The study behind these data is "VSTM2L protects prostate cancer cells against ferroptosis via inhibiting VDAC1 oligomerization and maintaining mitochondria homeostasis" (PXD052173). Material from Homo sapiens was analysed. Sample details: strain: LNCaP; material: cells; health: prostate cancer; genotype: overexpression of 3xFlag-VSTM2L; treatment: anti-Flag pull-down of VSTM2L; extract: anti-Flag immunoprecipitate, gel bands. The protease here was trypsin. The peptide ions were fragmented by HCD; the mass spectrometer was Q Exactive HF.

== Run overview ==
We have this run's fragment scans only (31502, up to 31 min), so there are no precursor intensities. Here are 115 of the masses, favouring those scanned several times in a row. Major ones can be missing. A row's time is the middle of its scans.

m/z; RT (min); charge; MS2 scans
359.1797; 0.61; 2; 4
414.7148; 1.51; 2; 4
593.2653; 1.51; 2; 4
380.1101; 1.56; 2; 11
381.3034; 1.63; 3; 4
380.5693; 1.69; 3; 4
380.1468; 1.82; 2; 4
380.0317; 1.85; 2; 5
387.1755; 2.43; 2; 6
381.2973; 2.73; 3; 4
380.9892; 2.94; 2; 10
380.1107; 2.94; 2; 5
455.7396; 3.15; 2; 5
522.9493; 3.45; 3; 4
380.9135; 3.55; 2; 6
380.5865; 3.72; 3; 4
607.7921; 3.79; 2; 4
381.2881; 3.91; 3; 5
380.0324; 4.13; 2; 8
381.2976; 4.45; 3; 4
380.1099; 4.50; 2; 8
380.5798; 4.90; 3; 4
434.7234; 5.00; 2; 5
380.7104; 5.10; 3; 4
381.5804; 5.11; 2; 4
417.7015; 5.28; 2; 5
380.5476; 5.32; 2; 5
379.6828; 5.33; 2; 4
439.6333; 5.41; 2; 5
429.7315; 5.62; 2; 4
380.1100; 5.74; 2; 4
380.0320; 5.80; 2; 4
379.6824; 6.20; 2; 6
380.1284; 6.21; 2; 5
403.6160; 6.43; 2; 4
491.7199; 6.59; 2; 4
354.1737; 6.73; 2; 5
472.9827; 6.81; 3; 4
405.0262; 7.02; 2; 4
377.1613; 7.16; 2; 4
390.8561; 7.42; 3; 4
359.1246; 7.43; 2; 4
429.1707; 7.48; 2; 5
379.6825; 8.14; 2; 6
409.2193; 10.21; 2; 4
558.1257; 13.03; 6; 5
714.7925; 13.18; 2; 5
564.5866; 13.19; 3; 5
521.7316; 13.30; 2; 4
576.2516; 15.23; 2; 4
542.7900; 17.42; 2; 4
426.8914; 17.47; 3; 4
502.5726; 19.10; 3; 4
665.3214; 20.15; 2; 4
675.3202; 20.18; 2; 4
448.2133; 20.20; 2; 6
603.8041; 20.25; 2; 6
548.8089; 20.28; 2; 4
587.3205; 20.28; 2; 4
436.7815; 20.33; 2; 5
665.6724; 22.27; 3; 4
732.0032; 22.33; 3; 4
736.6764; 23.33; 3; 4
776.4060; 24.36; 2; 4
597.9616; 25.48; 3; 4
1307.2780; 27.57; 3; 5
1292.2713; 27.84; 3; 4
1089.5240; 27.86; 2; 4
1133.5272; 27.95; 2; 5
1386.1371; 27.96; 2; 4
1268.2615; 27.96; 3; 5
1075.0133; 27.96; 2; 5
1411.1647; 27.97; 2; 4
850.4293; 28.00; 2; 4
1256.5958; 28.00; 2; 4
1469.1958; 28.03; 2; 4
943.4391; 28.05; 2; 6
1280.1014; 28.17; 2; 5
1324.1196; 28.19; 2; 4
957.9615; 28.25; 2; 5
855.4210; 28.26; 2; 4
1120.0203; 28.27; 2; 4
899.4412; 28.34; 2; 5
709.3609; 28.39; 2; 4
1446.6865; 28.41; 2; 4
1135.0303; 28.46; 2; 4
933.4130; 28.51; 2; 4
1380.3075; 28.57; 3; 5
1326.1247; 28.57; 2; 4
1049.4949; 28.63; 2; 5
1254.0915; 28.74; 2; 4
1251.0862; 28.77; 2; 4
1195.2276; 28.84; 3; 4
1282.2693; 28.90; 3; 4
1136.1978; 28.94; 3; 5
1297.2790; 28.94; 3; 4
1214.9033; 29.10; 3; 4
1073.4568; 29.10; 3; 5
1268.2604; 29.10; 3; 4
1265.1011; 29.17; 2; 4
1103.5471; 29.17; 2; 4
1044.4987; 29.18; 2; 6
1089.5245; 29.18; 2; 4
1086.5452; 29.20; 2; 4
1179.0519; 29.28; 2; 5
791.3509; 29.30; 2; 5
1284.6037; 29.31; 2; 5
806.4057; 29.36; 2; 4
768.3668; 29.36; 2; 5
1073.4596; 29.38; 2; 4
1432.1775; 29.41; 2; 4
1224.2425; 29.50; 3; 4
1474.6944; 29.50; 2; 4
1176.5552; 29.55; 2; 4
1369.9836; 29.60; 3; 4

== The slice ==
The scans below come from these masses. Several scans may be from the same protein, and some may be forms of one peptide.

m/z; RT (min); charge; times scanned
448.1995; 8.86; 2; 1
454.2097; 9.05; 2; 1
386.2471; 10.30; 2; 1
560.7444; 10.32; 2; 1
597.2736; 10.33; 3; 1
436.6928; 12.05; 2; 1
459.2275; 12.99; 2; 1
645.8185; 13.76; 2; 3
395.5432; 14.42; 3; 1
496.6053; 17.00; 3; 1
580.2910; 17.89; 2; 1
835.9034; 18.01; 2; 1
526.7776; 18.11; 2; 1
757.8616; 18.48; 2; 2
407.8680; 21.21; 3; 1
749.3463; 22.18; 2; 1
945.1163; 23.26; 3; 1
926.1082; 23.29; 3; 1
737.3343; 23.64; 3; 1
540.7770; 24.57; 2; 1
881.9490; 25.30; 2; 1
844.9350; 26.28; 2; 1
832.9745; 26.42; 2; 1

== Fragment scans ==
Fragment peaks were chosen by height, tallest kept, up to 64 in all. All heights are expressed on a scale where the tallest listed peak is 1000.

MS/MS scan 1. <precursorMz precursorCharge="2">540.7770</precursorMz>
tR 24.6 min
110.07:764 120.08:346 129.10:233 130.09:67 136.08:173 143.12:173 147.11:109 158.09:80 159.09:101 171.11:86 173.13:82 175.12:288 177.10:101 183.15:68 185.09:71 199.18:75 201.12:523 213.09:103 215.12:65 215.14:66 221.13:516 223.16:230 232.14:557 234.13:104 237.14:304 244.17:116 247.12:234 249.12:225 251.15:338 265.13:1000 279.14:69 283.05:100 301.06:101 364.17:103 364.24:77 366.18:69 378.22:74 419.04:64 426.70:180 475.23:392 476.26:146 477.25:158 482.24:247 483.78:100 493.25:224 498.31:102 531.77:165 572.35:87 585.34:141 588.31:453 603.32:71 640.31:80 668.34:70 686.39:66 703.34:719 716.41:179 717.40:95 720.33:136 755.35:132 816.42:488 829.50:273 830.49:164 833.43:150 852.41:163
Putative peptide: [Formyl]-VHIDIGADGR (confidence 0.90)
From: Heterogeneous nuclear ribonucleoprotein H3 (HNRNPH3, P31942)
Peak annotations: y1 (175.12); y2 (232.14); y5 (475.23); y6 (588.31); y7 (703.34); y8 (816.42); b2 (265.13); b3 (378.22); b4 (493.25); y1-NH3 (158.09); y2-NH3 (215.12); b2-H2O (247.12); a2 (237.14); p-H2O++ (531.77); internal-IG-CO (143.12); internal-IG (171.11); internal-HI-CO (223.16); internal-HI (251.15); internal-HID (366.18); Imm-H (110.07)

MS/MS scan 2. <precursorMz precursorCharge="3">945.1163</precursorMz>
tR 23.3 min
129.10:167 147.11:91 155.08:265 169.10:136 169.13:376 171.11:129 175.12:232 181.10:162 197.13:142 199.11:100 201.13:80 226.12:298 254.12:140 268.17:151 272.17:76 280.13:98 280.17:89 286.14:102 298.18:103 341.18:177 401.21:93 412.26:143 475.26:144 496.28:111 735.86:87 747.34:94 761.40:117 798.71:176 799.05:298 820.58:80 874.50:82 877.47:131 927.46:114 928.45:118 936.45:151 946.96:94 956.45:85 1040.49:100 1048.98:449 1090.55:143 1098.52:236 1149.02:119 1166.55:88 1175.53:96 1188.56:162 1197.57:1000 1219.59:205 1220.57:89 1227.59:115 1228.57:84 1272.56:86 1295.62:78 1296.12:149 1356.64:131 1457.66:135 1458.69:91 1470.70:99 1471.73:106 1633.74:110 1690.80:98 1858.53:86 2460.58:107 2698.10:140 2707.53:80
Putative peptide: ATAPVPTVGEGYGYGH[Carbamidomethyl]ESELSQASAAAR (confidence 0.70)
From: RNA-binding protein 4 (RBM4, Q9BWF3), if the peptide is right
Peak annotations: y1 (175.12); y5 (475.26); y8 (761.40); y9 (874.50); y11 (1090.55); y12 (1219.59); y14 (1470.70); y14++ (735.86); y15 (1633.74); y16 (1690.80); y20++ (1048.98); y21++ (1098.52); y22++ (1149.02); y23++ (1197.57); y25++ (1295.62); b4 (341.18); y23-H2O++ (1188.56); b2-H2O (155.08); b3-H2O (226.12); internal-AP (169.10); internal-PV-CO (169.13); internal-PT-CO (171.11); internal-PT-H2O (181.10); internal-PV (197.13); internal-PT (199.11); internal-APV (268.17); internal-VPT-H2O (280.17); internal-VGE (286.14); internal-VPT (298.18); y25++ M+1 (1296.12)

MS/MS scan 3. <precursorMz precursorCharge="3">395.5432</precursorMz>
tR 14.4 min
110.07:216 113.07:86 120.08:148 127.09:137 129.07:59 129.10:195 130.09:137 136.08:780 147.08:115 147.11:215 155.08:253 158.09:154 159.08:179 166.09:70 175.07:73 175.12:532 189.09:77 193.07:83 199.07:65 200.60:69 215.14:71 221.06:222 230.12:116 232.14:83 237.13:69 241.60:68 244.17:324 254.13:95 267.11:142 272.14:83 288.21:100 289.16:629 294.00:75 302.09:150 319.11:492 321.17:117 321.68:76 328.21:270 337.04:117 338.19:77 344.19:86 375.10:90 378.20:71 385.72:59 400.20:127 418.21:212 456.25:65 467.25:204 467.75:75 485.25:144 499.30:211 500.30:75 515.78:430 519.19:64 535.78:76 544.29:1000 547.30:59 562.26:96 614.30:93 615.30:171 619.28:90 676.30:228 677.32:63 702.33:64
Putative peptide: PGPYDRPIGGR (confidence 0.99)
From: Heterogeneous nuclear ribonucleoprotein H3 (HNRNPH3, P31942)
Peak annotations: y1 (175.12); y2 (232.14); y3 (289.16); y5 (499.30); y6++ (328.21); y7++ (385.72); y8++ (467.25); y9++ (515.78); y9+++ (344.19); y10++ (544.29); b2 (155.08); y1-NH3 (158.09); y3-NH3 (272.14); y10-NH3++ (535.78); a2 (127.09); Imm-Y (136.08)

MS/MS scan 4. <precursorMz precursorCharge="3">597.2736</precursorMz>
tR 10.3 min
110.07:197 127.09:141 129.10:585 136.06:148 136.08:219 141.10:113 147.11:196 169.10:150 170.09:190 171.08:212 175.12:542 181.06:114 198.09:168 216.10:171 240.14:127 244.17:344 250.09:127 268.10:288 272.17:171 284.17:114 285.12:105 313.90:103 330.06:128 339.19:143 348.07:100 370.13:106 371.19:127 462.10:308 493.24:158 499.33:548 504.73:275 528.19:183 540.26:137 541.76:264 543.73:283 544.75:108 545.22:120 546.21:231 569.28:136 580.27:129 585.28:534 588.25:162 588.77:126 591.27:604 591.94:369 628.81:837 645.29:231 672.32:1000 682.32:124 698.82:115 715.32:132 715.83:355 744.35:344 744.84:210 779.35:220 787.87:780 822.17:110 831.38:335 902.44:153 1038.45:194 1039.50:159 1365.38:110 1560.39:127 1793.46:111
Putative peptide: QSSGSSSSGFGASR[Methyl]GSSSR (confidence 0.80)
From: ATP-dependent RNA helicase DDX3Y (DDX3Y, O15523), if the peptide is right
Peak annotations: y1 (175.12); y5 (493.24); y11++ (541.76); y12++ (585.28); y13++ (628.81); y14++ (672.32); y15++ (715.83); y16++ (744.35); y17++ (787.87); y18++ (831.38); b2 (216.10); y17-NH3++ (779.35); b2-H2O (198.09); b3-H2O (285.12); p-H2O+++ (591.27)

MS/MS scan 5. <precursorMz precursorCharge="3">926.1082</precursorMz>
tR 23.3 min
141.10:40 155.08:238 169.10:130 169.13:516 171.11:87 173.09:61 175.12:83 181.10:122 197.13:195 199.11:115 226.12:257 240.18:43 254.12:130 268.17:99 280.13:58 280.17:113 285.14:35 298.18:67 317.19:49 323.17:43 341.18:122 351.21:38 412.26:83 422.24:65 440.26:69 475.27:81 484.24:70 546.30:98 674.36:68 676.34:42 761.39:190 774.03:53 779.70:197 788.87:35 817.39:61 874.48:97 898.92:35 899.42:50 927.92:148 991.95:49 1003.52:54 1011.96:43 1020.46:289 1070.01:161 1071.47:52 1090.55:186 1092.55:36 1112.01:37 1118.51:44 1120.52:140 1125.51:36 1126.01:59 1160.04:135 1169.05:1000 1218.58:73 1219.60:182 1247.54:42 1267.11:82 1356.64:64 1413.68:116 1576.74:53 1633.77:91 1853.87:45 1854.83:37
Putative peptide: ATAPVPTVGEGYGYGHESELSQASAAAR (confidence 0.99)
From: RNA-binding protein 4 (RBM4, Q9BWF3)
Peak annotations: y1 (175.12); y3 (317.19); y5 (475.27); y6 (546.30); y7 (674.36); y8 (761.39); y9 (874.48); y10 (1003.52); y11 (1090.55); y12 (1219.60); y14 (1413.68); y15 (1576.74); y15++ (788.87); y16 (1633.77); y16++ (817.39); y17++ (898.92); y18 (1853.87); y19++ (991.95); y20++ (1020.46); y21++ (1070.01); y22++ (1120.52); y23++ (1169.05); y24++ (1218.58); y25++ (1267.11); b2 (173.09); b4 (341.18); b5 (440.26); y20-NH3++ (1011.96); y22-NH3++ (1112.01); y23-H2O++ (1160.04); b2-H2O (155.08); b3-H2O (226.12); b4-H2O (323.17); b5-H2O (422.24); a5 (412.26); internal-AP-CO (141.10); internal-AP (169.10); internal-PV-CO (169.13); internal-PT-CO (171.11); internal-PT-H2O (181.10); internal-PV (197.13); internal-PT (199.11); internal-APV (268.17); internal-VPT-H2O (280.17); internal-VPT (298.18); internal-PTVGE (484.24); y17++ M+1 (899.42)

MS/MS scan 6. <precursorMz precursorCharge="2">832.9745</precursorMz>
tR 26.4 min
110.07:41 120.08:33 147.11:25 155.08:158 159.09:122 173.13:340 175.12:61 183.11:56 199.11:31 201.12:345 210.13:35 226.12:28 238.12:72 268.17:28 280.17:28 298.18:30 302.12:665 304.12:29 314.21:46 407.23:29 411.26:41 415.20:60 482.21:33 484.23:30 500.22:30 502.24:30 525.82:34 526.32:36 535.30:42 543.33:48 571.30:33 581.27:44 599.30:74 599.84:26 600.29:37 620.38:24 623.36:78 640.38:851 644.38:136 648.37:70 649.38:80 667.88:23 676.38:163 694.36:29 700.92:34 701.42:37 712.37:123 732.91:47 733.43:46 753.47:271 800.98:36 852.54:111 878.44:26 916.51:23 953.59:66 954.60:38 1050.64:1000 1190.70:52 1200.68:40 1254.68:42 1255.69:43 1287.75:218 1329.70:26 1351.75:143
Putative peptide: TVIPGM[Oxidation]PTVIPPGLTR (confidence 0.99)
From: Splicing factor 1 (SF1, Q15637)
Peak annotations: y1 (175.12); y5 (543.33); y6 (640.38); y7 (753.47); y8 (852.54); y9 (953.59); y10 (1050.64); y10++ (525.82); y13 (1351.75); y13++ (676.38); b2 (201.12); b3 (314.21); b4 (411.26); b7 (712.37); y6-NH3 (623.36); y12-CH4SO (1190.70); y13-CH4SO (1287.75); y13-CH4SO++ (644.38); b2-H2O (183.11); b7-CH4SO (648.37); b7-H2O (694.36); a2 (173.13); p-CH4SO++ (800.98); internal-PG (155.08); internal-PT (199.11); internal-IPG (268.17); internal-PTV-H2O (280.17); internal-PTV (298.18); internal-PGM[Oxidation] (302.12); internal-IPGM[Oxidation] (415.20); internal-PGM[Oxidation]PT (500.22); y10++ M+1 (526.32)

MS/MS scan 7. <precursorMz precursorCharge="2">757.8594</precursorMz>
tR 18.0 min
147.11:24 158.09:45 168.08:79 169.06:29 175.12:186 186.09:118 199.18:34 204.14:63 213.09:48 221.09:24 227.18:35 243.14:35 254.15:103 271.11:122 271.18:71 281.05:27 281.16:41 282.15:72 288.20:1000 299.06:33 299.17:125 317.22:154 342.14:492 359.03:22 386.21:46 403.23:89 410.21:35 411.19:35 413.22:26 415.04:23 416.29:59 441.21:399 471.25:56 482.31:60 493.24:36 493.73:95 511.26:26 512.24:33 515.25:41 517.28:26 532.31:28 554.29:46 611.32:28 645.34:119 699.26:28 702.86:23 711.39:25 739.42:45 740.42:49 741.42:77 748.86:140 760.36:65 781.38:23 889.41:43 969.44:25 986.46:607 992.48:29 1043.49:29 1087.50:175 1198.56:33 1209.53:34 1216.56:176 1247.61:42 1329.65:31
Putative peptide: QGIETPEDQNDLR (confidence 0.99)
From: Splicing factor 1 (SF1, Q15637)
Peak annotations: y1 (175.12); y2 (288.20); y3 (403.23); y4 (517.28); y5 (645.34); y6 (760.36); y7 (889.41); y8 (986.46); y8++ (493.73); y9 (1087.50); y10 (1216.56); y11 (1329.65); b2 (186.09); b3 (299.17); y3-NH3 (386.21); y8-NH3 (969.44); y10-H2O (1198.56); b2-H2O (168.08); b2-NH3 (169.06); b3-H2O (281.16); b3-NH3 (282.15); b4-H2O (410.21); b4-NH3 (411.19); b5-H2O (511.26); b5-NH3 (512.24); a2 (158.09); a3 (271.18); p-H2O++ (748.86); internal-PEDQND (699.26)

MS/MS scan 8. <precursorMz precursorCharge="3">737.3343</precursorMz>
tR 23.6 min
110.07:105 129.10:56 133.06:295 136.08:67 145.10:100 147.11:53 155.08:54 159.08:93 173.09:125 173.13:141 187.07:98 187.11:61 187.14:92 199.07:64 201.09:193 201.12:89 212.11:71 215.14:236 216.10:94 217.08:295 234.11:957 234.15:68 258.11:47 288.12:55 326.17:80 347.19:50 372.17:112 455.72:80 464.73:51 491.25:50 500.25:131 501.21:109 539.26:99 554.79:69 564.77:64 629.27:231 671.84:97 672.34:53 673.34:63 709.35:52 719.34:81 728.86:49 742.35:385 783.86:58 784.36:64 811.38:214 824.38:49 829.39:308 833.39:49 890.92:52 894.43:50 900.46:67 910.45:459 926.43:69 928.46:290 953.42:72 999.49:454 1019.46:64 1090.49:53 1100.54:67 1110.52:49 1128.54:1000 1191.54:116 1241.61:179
Putative peptide: ATGEADVEFVTHEDAVAAM[Dioxidation]SK (confidence 0.85)
From: Heterogeneous nuclear ribonucleoprotein H3 (HNRNPH3, P31942)
Peak annotations: y1 (147.11); y2 (234.15); y5 (539.26); y7 (709.35); y8 (824.38); y9 (953.42); y10 (1090.49); y11 (1191.54); y13++ (719.34); y14++ (783.86); y15++ (833.39); y16++ (890.92); y17++ (926.43); b2 (173.09); b10 (1019.46); y1-H2O (129.10); b2-H2O (155.08); b3-H2O (212.11); a2 (145.10); Imm-H (110.07); y14++ M+1 (784.36)

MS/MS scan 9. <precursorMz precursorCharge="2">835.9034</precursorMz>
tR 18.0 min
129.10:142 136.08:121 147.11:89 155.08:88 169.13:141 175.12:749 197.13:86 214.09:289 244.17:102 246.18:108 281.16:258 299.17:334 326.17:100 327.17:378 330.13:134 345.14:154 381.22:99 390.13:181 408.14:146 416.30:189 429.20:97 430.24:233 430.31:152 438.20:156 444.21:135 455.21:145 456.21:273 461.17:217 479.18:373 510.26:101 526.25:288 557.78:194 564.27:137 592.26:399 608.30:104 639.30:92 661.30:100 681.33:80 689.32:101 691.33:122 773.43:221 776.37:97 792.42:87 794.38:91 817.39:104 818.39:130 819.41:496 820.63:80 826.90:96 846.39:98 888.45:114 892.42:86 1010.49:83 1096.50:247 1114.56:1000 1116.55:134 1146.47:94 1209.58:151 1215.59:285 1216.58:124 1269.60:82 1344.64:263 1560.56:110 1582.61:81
Putative peptide: [Formyl]-QGIETPEDQNDLRK (confidence 0.90)
From: Splicing factor 1 (SF1, Q15637)
Peak annotations: y1 (147.11); y3 (416.30); y6 (773.43); y7 (888.45); y9 (1114.56); y9++ (557.78); y10 (1215.59); y10++ (608.30); y11 (1344.64); b2 (214.09); b3 (327.17); b4 (456.21); y1-H2O (129.10); b4-H2O (438.20); a3 (299.17); p-H2O++ (826.90)

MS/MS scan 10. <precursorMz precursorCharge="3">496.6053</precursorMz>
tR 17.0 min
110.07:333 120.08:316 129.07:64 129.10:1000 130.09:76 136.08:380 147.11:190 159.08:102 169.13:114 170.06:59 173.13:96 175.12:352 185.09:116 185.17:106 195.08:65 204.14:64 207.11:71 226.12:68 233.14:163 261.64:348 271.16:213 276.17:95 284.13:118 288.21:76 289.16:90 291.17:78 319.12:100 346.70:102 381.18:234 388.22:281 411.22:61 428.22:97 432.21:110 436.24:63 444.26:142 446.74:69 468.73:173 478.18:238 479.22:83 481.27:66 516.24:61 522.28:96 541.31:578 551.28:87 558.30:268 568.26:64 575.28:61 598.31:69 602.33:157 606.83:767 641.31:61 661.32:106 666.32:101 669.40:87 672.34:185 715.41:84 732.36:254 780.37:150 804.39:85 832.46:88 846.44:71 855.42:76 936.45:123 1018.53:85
Putative peptide: FKPPADYKPPATR (confidence 0.99)
From: Splicing factor 1 (SF1, Q15637)
Peak annotations: y1 (175.12); y4 (444.26); y6 (669.40); y7 (832.46); y9 (1018.53); y10++ (558.30); b2 (276.17); b5 (541.31); b5++ (271.16); b11++ (606.83); b11-NH3++ (598.31); internal-PADYK (575.28); internal-PPADYK (672.34); Imm-F (120.08); Imm-Y (136.08)

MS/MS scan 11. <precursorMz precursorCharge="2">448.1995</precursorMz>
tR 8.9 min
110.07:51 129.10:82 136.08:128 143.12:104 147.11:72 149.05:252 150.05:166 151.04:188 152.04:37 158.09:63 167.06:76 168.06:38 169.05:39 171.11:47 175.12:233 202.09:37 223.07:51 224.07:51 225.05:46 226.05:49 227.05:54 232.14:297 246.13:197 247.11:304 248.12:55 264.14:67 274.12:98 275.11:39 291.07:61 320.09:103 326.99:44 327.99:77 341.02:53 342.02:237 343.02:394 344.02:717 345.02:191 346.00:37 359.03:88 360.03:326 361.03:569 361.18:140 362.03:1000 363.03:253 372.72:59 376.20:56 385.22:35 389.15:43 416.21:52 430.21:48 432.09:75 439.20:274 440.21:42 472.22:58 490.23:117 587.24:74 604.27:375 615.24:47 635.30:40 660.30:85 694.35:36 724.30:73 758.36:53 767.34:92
Putative peptide: QYNEEGR (confidence 0.99)
From: Heterogeneous nuclear ribonucleoprotein U-like protein 1 (HNRNPUL1, Q9BUJ2)
Peak annotations: y1 (175.12); y2 (232.14); y3 (361.18); y4 (490.23); y5 (604.27); y6 (767.34); y1-NH3 (158.09); y4-H2O (472.22); b2-H2O (274.12); b2-NH3 (275.11); b3-NH3 (389.15); a2 (264.14); p-H2O++ (439.20); Imm-Y (136.08)

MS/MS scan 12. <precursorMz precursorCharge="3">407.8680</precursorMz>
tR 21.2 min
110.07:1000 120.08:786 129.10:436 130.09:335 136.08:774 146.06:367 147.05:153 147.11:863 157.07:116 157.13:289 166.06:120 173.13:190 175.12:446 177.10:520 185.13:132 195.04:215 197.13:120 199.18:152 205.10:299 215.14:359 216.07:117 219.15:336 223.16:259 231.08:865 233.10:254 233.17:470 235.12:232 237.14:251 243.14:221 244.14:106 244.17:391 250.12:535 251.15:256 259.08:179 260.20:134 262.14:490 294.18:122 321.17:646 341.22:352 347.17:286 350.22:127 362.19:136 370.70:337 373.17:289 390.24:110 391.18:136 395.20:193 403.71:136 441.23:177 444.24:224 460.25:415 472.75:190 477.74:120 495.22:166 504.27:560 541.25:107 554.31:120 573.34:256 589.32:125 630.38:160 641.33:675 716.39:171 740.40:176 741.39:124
Putative peptide: NYGFVHIEDK (confidence 0.99)
From: RNA-binding protein 4 (RBM4, Q9BWF3) (or a close relative)
Peak annotations: y1 (147.11); y2 (262.14); y3 (391.18); y4 (504.27); y5 (641.33); y5++ (321.17); y6 (740.40); y6++ (370.70); y7++ (444.24); y8++ (472.75); y1-H2O (129.10); y1-NH3 (130.09); y3-H2O (373.17); y6-NH3++ (362.19); a2 (250.12); internal-GF-CO (177.10); internal-GF (205.10); internal-HI-CO (223.16); internal-VH (237.14); internal-HI (251.15); internal-VHI (350.22); internal-GFVH (441.23); internal-HIED (495.22); Imm-H (110.07); Imm-F (120.08); Imm-Y (136.08)

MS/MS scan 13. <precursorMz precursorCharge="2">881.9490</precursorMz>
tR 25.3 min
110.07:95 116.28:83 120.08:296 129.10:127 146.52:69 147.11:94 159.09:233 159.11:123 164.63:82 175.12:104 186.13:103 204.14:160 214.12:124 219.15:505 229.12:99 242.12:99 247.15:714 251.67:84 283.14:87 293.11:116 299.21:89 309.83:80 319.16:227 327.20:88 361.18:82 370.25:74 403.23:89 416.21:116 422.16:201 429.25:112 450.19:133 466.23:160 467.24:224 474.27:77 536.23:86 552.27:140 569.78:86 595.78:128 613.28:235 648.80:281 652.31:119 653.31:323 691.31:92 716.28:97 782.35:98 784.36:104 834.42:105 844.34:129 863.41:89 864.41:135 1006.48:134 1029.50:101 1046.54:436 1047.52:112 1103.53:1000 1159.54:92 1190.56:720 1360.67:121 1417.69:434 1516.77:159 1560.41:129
Putative peptide: VFVGGLSPD[Carbamidomethyl]TSEEQIK (confidence 0.60); else VFVGGLSPDTSEE[Carbamidomethyl]QIK (confidence 0.05); else VFVGGLSPDTSE[Carbamidomethyl]EQIK (confidence 0.05)
Same sequence; the site is what is uncertain.
From: Heterogeneous nuclear ribonucleoprotein D-like (HNRNPDL, O14979), if the peptide is right
Peak annotations for the first candidate: y1 (147.11); y8 (1006.48); y9 (1103.53); y9++ (552.27); y10 (1190.56); y10++ (595.78); y12 (1360.67); y13 (1417.69); y14 (1516.77); b2 (247.15); b4 (403.23); y1-H2O (129.10); y3-H2O (370.25); a2 (219.15); internal-VGG (214.12); internal-PD[Carbamidomethyl]TSEE (716.28); Imm-F (120.08)

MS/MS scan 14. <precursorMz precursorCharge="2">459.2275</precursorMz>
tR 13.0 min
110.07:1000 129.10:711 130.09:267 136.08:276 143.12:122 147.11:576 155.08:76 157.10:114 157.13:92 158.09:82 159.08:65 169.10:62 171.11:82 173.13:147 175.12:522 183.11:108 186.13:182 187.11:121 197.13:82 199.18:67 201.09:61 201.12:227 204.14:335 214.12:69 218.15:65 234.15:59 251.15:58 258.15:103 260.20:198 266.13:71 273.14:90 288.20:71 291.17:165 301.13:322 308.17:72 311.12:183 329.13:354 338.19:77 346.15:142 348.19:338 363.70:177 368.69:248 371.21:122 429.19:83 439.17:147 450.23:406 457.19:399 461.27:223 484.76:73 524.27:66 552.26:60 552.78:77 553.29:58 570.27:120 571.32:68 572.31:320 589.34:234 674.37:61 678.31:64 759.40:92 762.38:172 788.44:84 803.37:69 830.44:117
Putative peptide: [Formyl]-YHQIGSGK (confidence 0.90)
From: Heterogeneous nuclear ribonucleoprotein D-like (HNRNPDL, O14979)
Peak annotations: y1 (147.11); y2 (204.14); y3 (291.17); y4 (348.19); y5 (461.27); y6 (589.34); y7++ (363.70); b2 (329.13); b3 (457.19); b4 (570.27); y1-H2O (129.10); y1-NH3 (130.09); y2-H2O (186.13); y2-NH3 (187.11); y6-H2O (571.32); y6-NH3 (572.31); b2-H2O (311.12); b3-H2O (439.17); b4-H2O (552.26); a2 (301.13); a3 (429.19); p-H2O++ (450.23); internal-IG-CO (143.12); internal-IG (171.11); internal-IGS (258.15); internal-HQ (266.13); Imm-H (110.07); Imm-Y (136.08)

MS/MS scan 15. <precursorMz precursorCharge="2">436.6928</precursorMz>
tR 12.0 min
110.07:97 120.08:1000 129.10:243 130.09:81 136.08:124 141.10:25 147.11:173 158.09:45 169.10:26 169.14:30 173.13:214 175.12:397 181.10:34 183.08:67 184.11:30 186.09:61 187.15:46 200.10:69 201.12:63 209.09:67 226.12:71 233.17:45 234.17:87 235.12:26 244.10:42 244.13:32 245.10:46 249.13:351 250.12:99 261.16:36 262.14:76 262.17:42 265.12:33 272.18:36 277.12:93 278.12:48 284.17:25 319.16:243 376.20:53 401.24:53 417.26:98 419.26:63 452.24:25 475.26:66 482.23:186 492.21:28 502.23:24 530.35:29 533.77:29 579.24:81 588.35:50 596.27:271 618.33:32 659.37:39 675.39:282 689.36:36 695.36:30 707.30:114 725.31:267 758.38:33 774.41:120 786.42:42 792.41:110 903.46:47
Putative peptide: FENYGDK (confidence 0.99)
From: Heterogeneous nuclear ribonucleoprotein U-like protein 1 (HNRNPUL1, Q9BUJ2)
Peak annotations: y1 (147.11); y2 (262.14); y3 (319.16); y4 (482.23); y5 (596.27); y6 (725.31); b2 (277.12); y1-H2O (129.10); y1-NH3 (130.09); y2-H2O (244.13); y5-NH3 (579.24); y6-H2O (707.30); a2 (249.13); internal-NY-CO (250.12); internal-NY (278.12); Imm-F (120.08); Imm-Y (136.08)

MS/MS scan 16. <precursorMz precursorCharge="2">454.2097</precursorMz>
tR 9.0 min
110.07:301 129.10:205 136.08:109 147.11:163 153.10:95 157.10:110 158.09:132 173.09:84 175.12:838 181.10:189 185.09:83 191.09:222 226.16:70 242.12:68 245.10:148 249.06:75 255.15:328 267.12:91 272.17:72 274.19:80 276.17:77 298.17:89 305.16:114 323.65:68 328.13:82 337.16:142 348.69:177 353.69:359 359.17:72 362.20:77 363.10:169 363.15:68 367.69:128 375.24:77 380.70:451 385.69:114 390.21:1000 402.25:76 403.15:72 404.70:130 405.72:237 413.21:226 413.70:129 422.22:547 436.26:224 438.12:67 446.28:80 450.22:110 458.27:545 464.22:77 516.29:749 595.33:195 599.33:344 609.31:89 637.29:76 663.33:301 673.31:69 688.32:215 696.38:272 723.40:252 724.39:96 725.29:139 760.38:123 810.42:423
Putative peptide: M[Oxidation]PGNAM[Oxidation]VR (confidence 0.98)
From: Sentrin-specific protease 3 (SENP3, Q9H4L4)
Peak annotations: y1 (175.12); y2 (274.19); y6 (663.33); y7 (760.38); y7++ (380.70); b2 (245.10); y1-NH3 (158.09); y6-CH4SO (599.33); y6-NH3++ (323.65); y7-CH4SO (696.38); y7-CH4SO++ (348.69); b2-CH4SO (181.10); p-CH4SO++ (422.22)

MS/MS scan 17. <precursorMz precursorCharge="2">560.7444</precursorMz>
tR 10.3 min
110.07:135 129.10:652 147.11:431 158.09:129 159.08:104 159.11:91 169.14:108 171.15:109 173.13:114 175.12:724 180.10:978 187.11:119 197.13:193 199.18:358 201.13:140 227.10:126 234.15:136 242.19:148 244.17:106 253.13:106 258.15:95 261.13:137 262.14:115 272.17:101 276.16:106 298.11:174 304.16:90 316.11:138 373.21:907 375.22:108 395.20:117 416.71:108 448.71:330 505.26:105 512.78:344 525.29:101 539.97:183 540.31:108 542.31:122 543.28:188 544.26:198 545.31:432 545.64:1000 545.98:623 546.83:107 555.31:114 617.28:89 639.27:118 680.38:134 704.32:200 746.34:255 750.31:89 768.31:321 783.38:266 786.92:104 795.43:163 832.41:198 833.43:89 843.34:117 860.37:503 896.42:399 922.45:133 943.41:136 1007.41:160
Putative peptide: IM[Oxidation]NEEDPEK (confidence 0.99)
From: PAT complex subunit CCDC47 (CCDC47, Q96A33)
Peak annotations: y1 (147.11); y2 (276.16); y3 (373.21); y5 (617.28); y7 (860.37); y8 (1007.41); b2 (261.13); y1-H2O (129.10); y2-H2O (258.15); y7-NH3 (843.34); y8-CH4SO (943.41); b2-CH4SO (197.13)

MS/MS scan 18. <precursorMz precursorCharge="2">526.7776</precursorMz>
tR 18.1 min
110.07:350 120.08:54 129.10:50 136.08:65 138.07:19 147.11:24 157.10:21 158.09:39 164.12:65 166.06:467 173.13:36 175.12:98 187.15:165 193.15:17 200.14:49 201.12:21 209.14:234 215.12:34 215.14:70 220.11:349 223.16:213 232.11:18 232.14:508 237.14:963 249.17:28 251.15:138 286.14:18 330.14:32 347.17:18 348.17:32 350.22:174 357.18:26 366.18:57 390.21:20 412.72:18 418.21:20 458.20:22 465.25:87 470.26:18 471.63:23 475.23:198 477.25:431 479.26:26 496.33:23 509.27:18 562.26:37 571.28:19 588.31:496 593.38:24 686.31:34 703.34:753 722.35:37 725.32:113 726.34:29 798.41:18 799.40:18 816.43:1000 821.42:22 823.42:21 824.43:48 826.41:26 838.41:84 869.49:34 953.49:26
Relative to scan 1, this peptide measures about 28.00 Da lighter. Recurring here: scan 1's y1, y2, y5, y6, y7 and y8. Shifted by that mass: scan 1's b2 to 237.14, b3 to 350.22, b4 to 465.25.
Putative peptide: VHIDIGADGR (confidence 0.99)
From: Heterogeneous nuclear ribonucleoprotein H3 (HNRNPH3, P31942)
Peak annotations: y1 (175.12); y2 (232.14); y3 (347.17); y4 (418.21); y5 (475.23); y6 (588.31); y7 (703.34); y8 (816.43); y9 (953.49); y9++ (477.25); b2 (237.14); b3 (350.22); b4 (465.25); b8 (821.42); y1-NH3 (158.09); y2-NH3 (215.12); y3-NH3 (330.14); y5-NH3 (458.20); y6-NH3 (571.28); y7-NH3 (686.31); y8-H2O (798.41); y8-NH3 (799.40); a2 (209.14); internal-HI-CO (223.16); internal-HI (251.15); internal-DIG (286.14); internal-DIGA (357.18); internal-HID (366.18); internal-HIDI (479.26); Imm-H (110.07)

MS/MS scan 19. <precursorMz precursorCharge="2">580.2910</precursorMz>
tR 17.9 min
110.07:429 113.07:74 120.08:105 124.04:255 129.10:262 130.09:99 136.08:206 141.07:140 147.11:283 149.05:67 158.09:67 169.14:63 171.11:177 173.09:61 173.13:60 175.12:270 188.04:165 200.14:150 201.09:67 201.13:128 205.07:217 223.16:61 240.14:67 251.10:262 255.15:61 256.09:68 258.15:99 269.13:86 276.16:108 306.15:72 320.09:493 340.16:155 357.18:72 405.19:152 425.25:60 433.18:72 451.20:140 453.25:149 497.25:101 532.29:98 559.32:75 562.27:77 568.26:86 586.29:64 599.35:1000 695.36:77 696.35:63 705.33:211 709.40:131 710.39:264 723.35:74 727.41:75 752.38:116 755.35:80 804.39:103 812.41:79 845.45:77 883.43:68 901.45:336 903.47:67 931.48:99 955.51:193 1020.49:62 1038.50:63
Putative peptide: GM[Oxidation]DLQPGNALK (confidence 0.99)
From: Leucine-rich repeat-containing protein 47 (LRRC47, Q8N1G4)
Peak annotations: y1 (147.11); y6 (599.35); y7 (727.41); b2 (205.07); b3 (320.09); b4 (433.18); y1-H2O (129.10); y1-NH3 (130.09); y7-NH3 (710.39); b2-CH4SO (141.07); b3-CH4SO (256.09); a4 (405.19); internal-PGN (269.13); internal-PGNA (340.16); internal-DLQ (357.18); internal-PGNAL (453.25)

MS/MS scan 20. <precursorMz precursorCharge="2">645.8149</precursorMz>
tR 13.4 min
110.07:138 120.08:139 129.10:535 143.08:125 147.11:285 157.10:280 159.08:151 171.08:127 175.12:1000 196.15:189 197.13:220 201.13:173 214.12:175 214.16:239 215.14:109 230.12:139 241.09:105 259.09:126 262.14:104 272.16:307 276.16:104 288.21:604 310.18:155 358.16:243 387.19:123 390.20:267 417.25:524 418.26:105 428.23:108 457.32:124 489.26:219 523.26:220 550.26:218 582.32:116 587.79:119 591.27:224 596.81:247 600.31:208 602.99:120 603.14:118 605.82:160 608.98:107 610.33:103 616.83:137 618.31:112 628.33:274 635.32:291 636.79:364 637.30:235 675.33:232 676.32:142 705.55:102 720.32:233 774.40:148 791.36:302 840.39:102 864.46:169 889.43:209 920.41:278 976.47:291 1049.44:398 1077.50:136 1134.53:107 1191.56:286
Putative peptide: VGGTSDVE[Carbamidomethyl]VNEK (confidence 0.60); else VGGTSD[Carbamidomethyl]VEVNEK (confidence 0.10)
Same sequence; the site is what is uncertain.
From: 60 kDa heat shock protein, mitochondrial (HSPD1, P10809), if the peptide is right
Peak annotations for the first candidate: y1 (147.11); y2 (276.16); y3 (390.20); y5 (675.33); y6 (774.40); y7 (889.43); y8 (976.47); y9 (1077.50); y10 (1134.53); y11 (1191.56); b2 (157.10); b3 (214.12); a2 (129.10); p-NH3++ (637.30)

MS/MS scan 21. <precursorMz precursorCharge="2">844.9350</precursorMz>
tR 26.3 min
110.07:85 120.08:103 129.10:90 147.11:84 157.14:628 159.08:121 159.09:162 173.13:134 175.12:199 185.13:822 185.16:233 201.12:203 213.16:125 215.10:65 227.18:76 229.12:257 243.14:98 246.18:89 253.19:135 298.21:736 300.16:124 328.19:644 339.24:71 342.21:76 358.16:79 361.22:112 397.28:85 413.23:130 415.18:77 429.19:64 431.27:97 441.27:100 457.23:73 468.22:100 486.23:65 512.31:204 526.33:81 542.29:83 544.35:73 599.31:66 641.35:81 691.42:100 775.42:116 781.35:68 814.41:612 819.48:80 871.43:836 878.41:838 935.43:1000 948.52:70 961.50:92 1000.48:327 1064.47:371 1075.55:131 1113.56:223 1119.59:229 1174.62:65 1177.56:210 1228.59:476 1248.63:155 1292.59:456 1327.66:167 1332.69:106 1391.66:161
Putative peptide: AILVDLEPGTM[Oxidation]D[Carbamidomethyl]SVR (confidence 0.50); else AILVDLEP[Oxidation]GTMD[Carbamidomethyl]SVR (confidence 0.15); else AILVDLE[Carbamidomethyl]PGTM[Oxidation]DSVR (confidence 0.05)
Same sequence; the site is what is uncertain.
From: Tubulin beta chain (TUBB, P07437) (or a close relative), if the peptide is right
Peak annotations for the first candidate: y1 (175.12); y3 (361.22); y8 (935.43); y8++ (468.22); y9 (1064.47); y10 (1177.56); y11 (1292.59); y12 (1391.66); b2 (185.13); b3 (298.21); b4 (397.28); b5 (512.31); y8-CH4SO (871.43); y9-CH4SO (1000.48); y10-CH4SO (1113.56); y11-CH4SO (1228.59); y12-CH4SO (1327.66); a2 (157.14); internal-LVD (328.19); internal-DLE (358.16); internal-ILVD (441.27); internal-VDLE (457.23)

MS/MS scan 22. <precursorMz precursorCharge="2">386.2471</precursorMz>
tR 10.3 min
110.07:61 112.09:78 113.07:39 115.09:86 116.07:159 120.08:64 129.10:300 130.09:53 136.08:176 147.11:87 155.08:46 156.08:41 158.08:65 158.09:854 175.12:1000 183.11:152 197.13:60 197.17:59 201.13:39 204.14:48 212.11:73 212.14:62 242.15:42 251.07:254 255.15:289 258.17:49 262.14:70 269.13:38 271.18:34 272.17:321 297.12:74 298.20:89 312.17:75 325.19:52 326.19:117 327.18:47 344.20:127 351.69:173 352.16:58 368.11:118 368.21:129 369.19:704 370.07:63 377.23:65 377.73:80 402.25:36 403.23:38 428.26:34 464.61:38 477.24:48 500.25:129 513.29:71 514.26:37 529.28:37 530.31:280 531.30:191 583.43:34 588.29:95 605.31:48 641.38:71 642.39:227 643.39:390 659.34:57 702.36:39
Putative peptide: unknown

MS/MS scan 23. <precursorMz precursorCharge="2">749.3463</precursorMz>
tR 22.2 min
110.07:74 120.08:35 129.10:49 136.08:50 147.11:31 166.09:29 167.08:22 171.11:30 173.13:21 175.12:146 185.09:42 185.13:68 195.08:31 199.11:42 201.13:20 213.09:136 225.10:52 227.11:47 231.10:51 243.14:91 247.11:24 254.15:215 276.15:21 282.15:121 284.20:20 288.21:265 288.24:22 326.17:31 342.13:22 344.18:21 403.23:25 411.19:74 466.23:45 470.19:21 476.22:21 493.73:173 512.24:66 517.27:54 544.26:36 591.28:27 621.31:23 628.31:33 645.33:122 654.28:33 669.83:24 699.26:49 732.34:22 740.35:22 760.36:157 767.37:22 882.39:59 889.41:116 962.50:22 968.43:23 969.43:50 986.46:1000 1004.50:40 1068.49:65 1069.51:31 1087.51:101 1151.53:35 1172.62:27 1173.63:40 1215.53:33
Relative to scan 7, the neutral mass is about 17.03 Da lighter. The peaks in common include that scan's y2, y3, y5, y6, y7, y8, y8++ and y9. Moved by the same mass: that scan's b3 to 282.15.
Putative peptide: [Gln->pyro-Glu]-QGIETPEDQNDLR (confidence 0.99)
From: Splicing factor 1 (SF1, Q15637)
Peak annotations: y1 (175.12); y2 (288.21); y3 (403.23); y5 (645.33); y6 (760.36); y7 (889.41); y8 (986.46); y8++ (493.73); y9 (1087.51); y9++ (544.26); b3 (282.15); b4 (411.19); b5 (512.24); y5-NH3 (628.31); y8-NH3 (969.43); y9-H2O (1069.51); b6-H2O (591.28); a3 (254.15); p-H2O++ (740.35); internal-GI (171.11); internal-TP (199.11); internal-IE (243.14); internal-IET-H2O (326.17); internal-PED (342.13); internal-IET (344.18); internal-PEDQ (470.19); internal-PEDQND (699.26)

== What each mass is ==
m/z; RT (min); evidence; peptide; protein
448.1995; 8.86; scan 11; QYNEEGR; HNRNPUL1
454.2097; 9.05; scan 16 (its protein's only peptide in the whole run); M[Oxidation]PGNAM[Oxidation]VR; SENP3 (rests on one peptide)
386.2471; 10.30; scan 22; not assigned; -
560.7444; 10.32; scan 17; IM[Oxidation]NEEDPEK; CCDC47
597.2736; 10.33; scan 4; QSSGSSSSGFGASR[Methyl]GSSSR (uncertain); DDX3Y, if the peptide is right
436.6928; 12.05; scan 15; FENYGDK; HNRNPUL1
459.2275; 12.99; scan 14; [Formyl]-YHQIGSGK; HNRNPDL
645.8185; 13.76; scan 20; VGGTSDVE[Carbamidomethyl]VNEK (uncertain); HSPD1, if the peptide is right
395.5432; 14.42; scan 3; PGPYDRPIGGR; HNRNPH3
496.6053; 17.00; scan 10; FKPPADYKPPATR; SF1
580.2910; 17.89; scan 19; GM[Oxidation]DLQPGNALK; LRRC47
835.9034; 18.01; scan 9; [Formyl]-QGIETPEDQNDLRK; SF1
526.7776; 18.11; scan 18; VHIDIGADGR; HNRNPH3
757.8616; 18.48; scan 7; QGIETPEDQNDLR; SF1
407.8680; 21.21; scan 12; NYGFVHIEDK; RBM4 (or a close relative)
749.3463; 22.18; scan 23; [Gln->pyro-Glu]-QGIETPEDQNDLR; SF1
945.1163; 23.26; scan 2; ATAPVPTVGEGYGYGH[Carbamidomethyl]ESELSQASAAAR (uncertain); RBM4, if the peptide is right
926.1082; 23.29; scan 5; ATAPVPTVGEGYGYGHESELSQASAAAR; RBM4
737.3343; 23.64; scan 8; ATGEADVEFVTHEDAVAAM[Dioxidation]SK; HNRNPH3
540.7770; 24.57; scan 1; [Formyl]-VHIDIGADGR; HNRNPH3
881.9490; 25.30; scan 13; VFVGGLSPD[Carbamidomethyl]TSEEQIK (uncertain); HNRNPDL, if the peptide is right
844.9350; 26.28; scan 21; AILVDLEPGTM[Oxidation]D[Carbamidomethyl]SVR (uncertain); TUBB (or a close relative), if the peptide is right
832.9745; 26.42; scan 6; TVIPGM[Oxidation]PTVIPPGLTR; SF1

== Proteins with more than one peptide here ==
- Scans 1, 3, 8 and 18: 3 peptides of Heterogeneous nuclear ribonucleoprotein H3 (HNRNPH3, P31942). These scans cover residues 111-121 and 223-253 of its 346 residues.
- Scans 5 and 12: 2 peptides of RNA-binding protein 4 (RBM4, Q9BWF3). These scans cover residues 36-45 and 314-341 of its 364 residues. 1 of the peptides could also come from a close relative. Scan 2 may belong here too.
- Scans 6, 7, 9, 10 and 23: 4 peptides of Splicing factor 1 (SF1, Q15637). These scans cover residues 31-46, 123-135 and 228-241 of its 639 residues.
- Scans 11 and 15: 2 peptides of Heterogeneous nuclear ribonucleoprotein U-like protein 1 (HNRNPUL1, Q9BUJ2). These scans cover residues 316-322 and 593-599 of its 856 residues.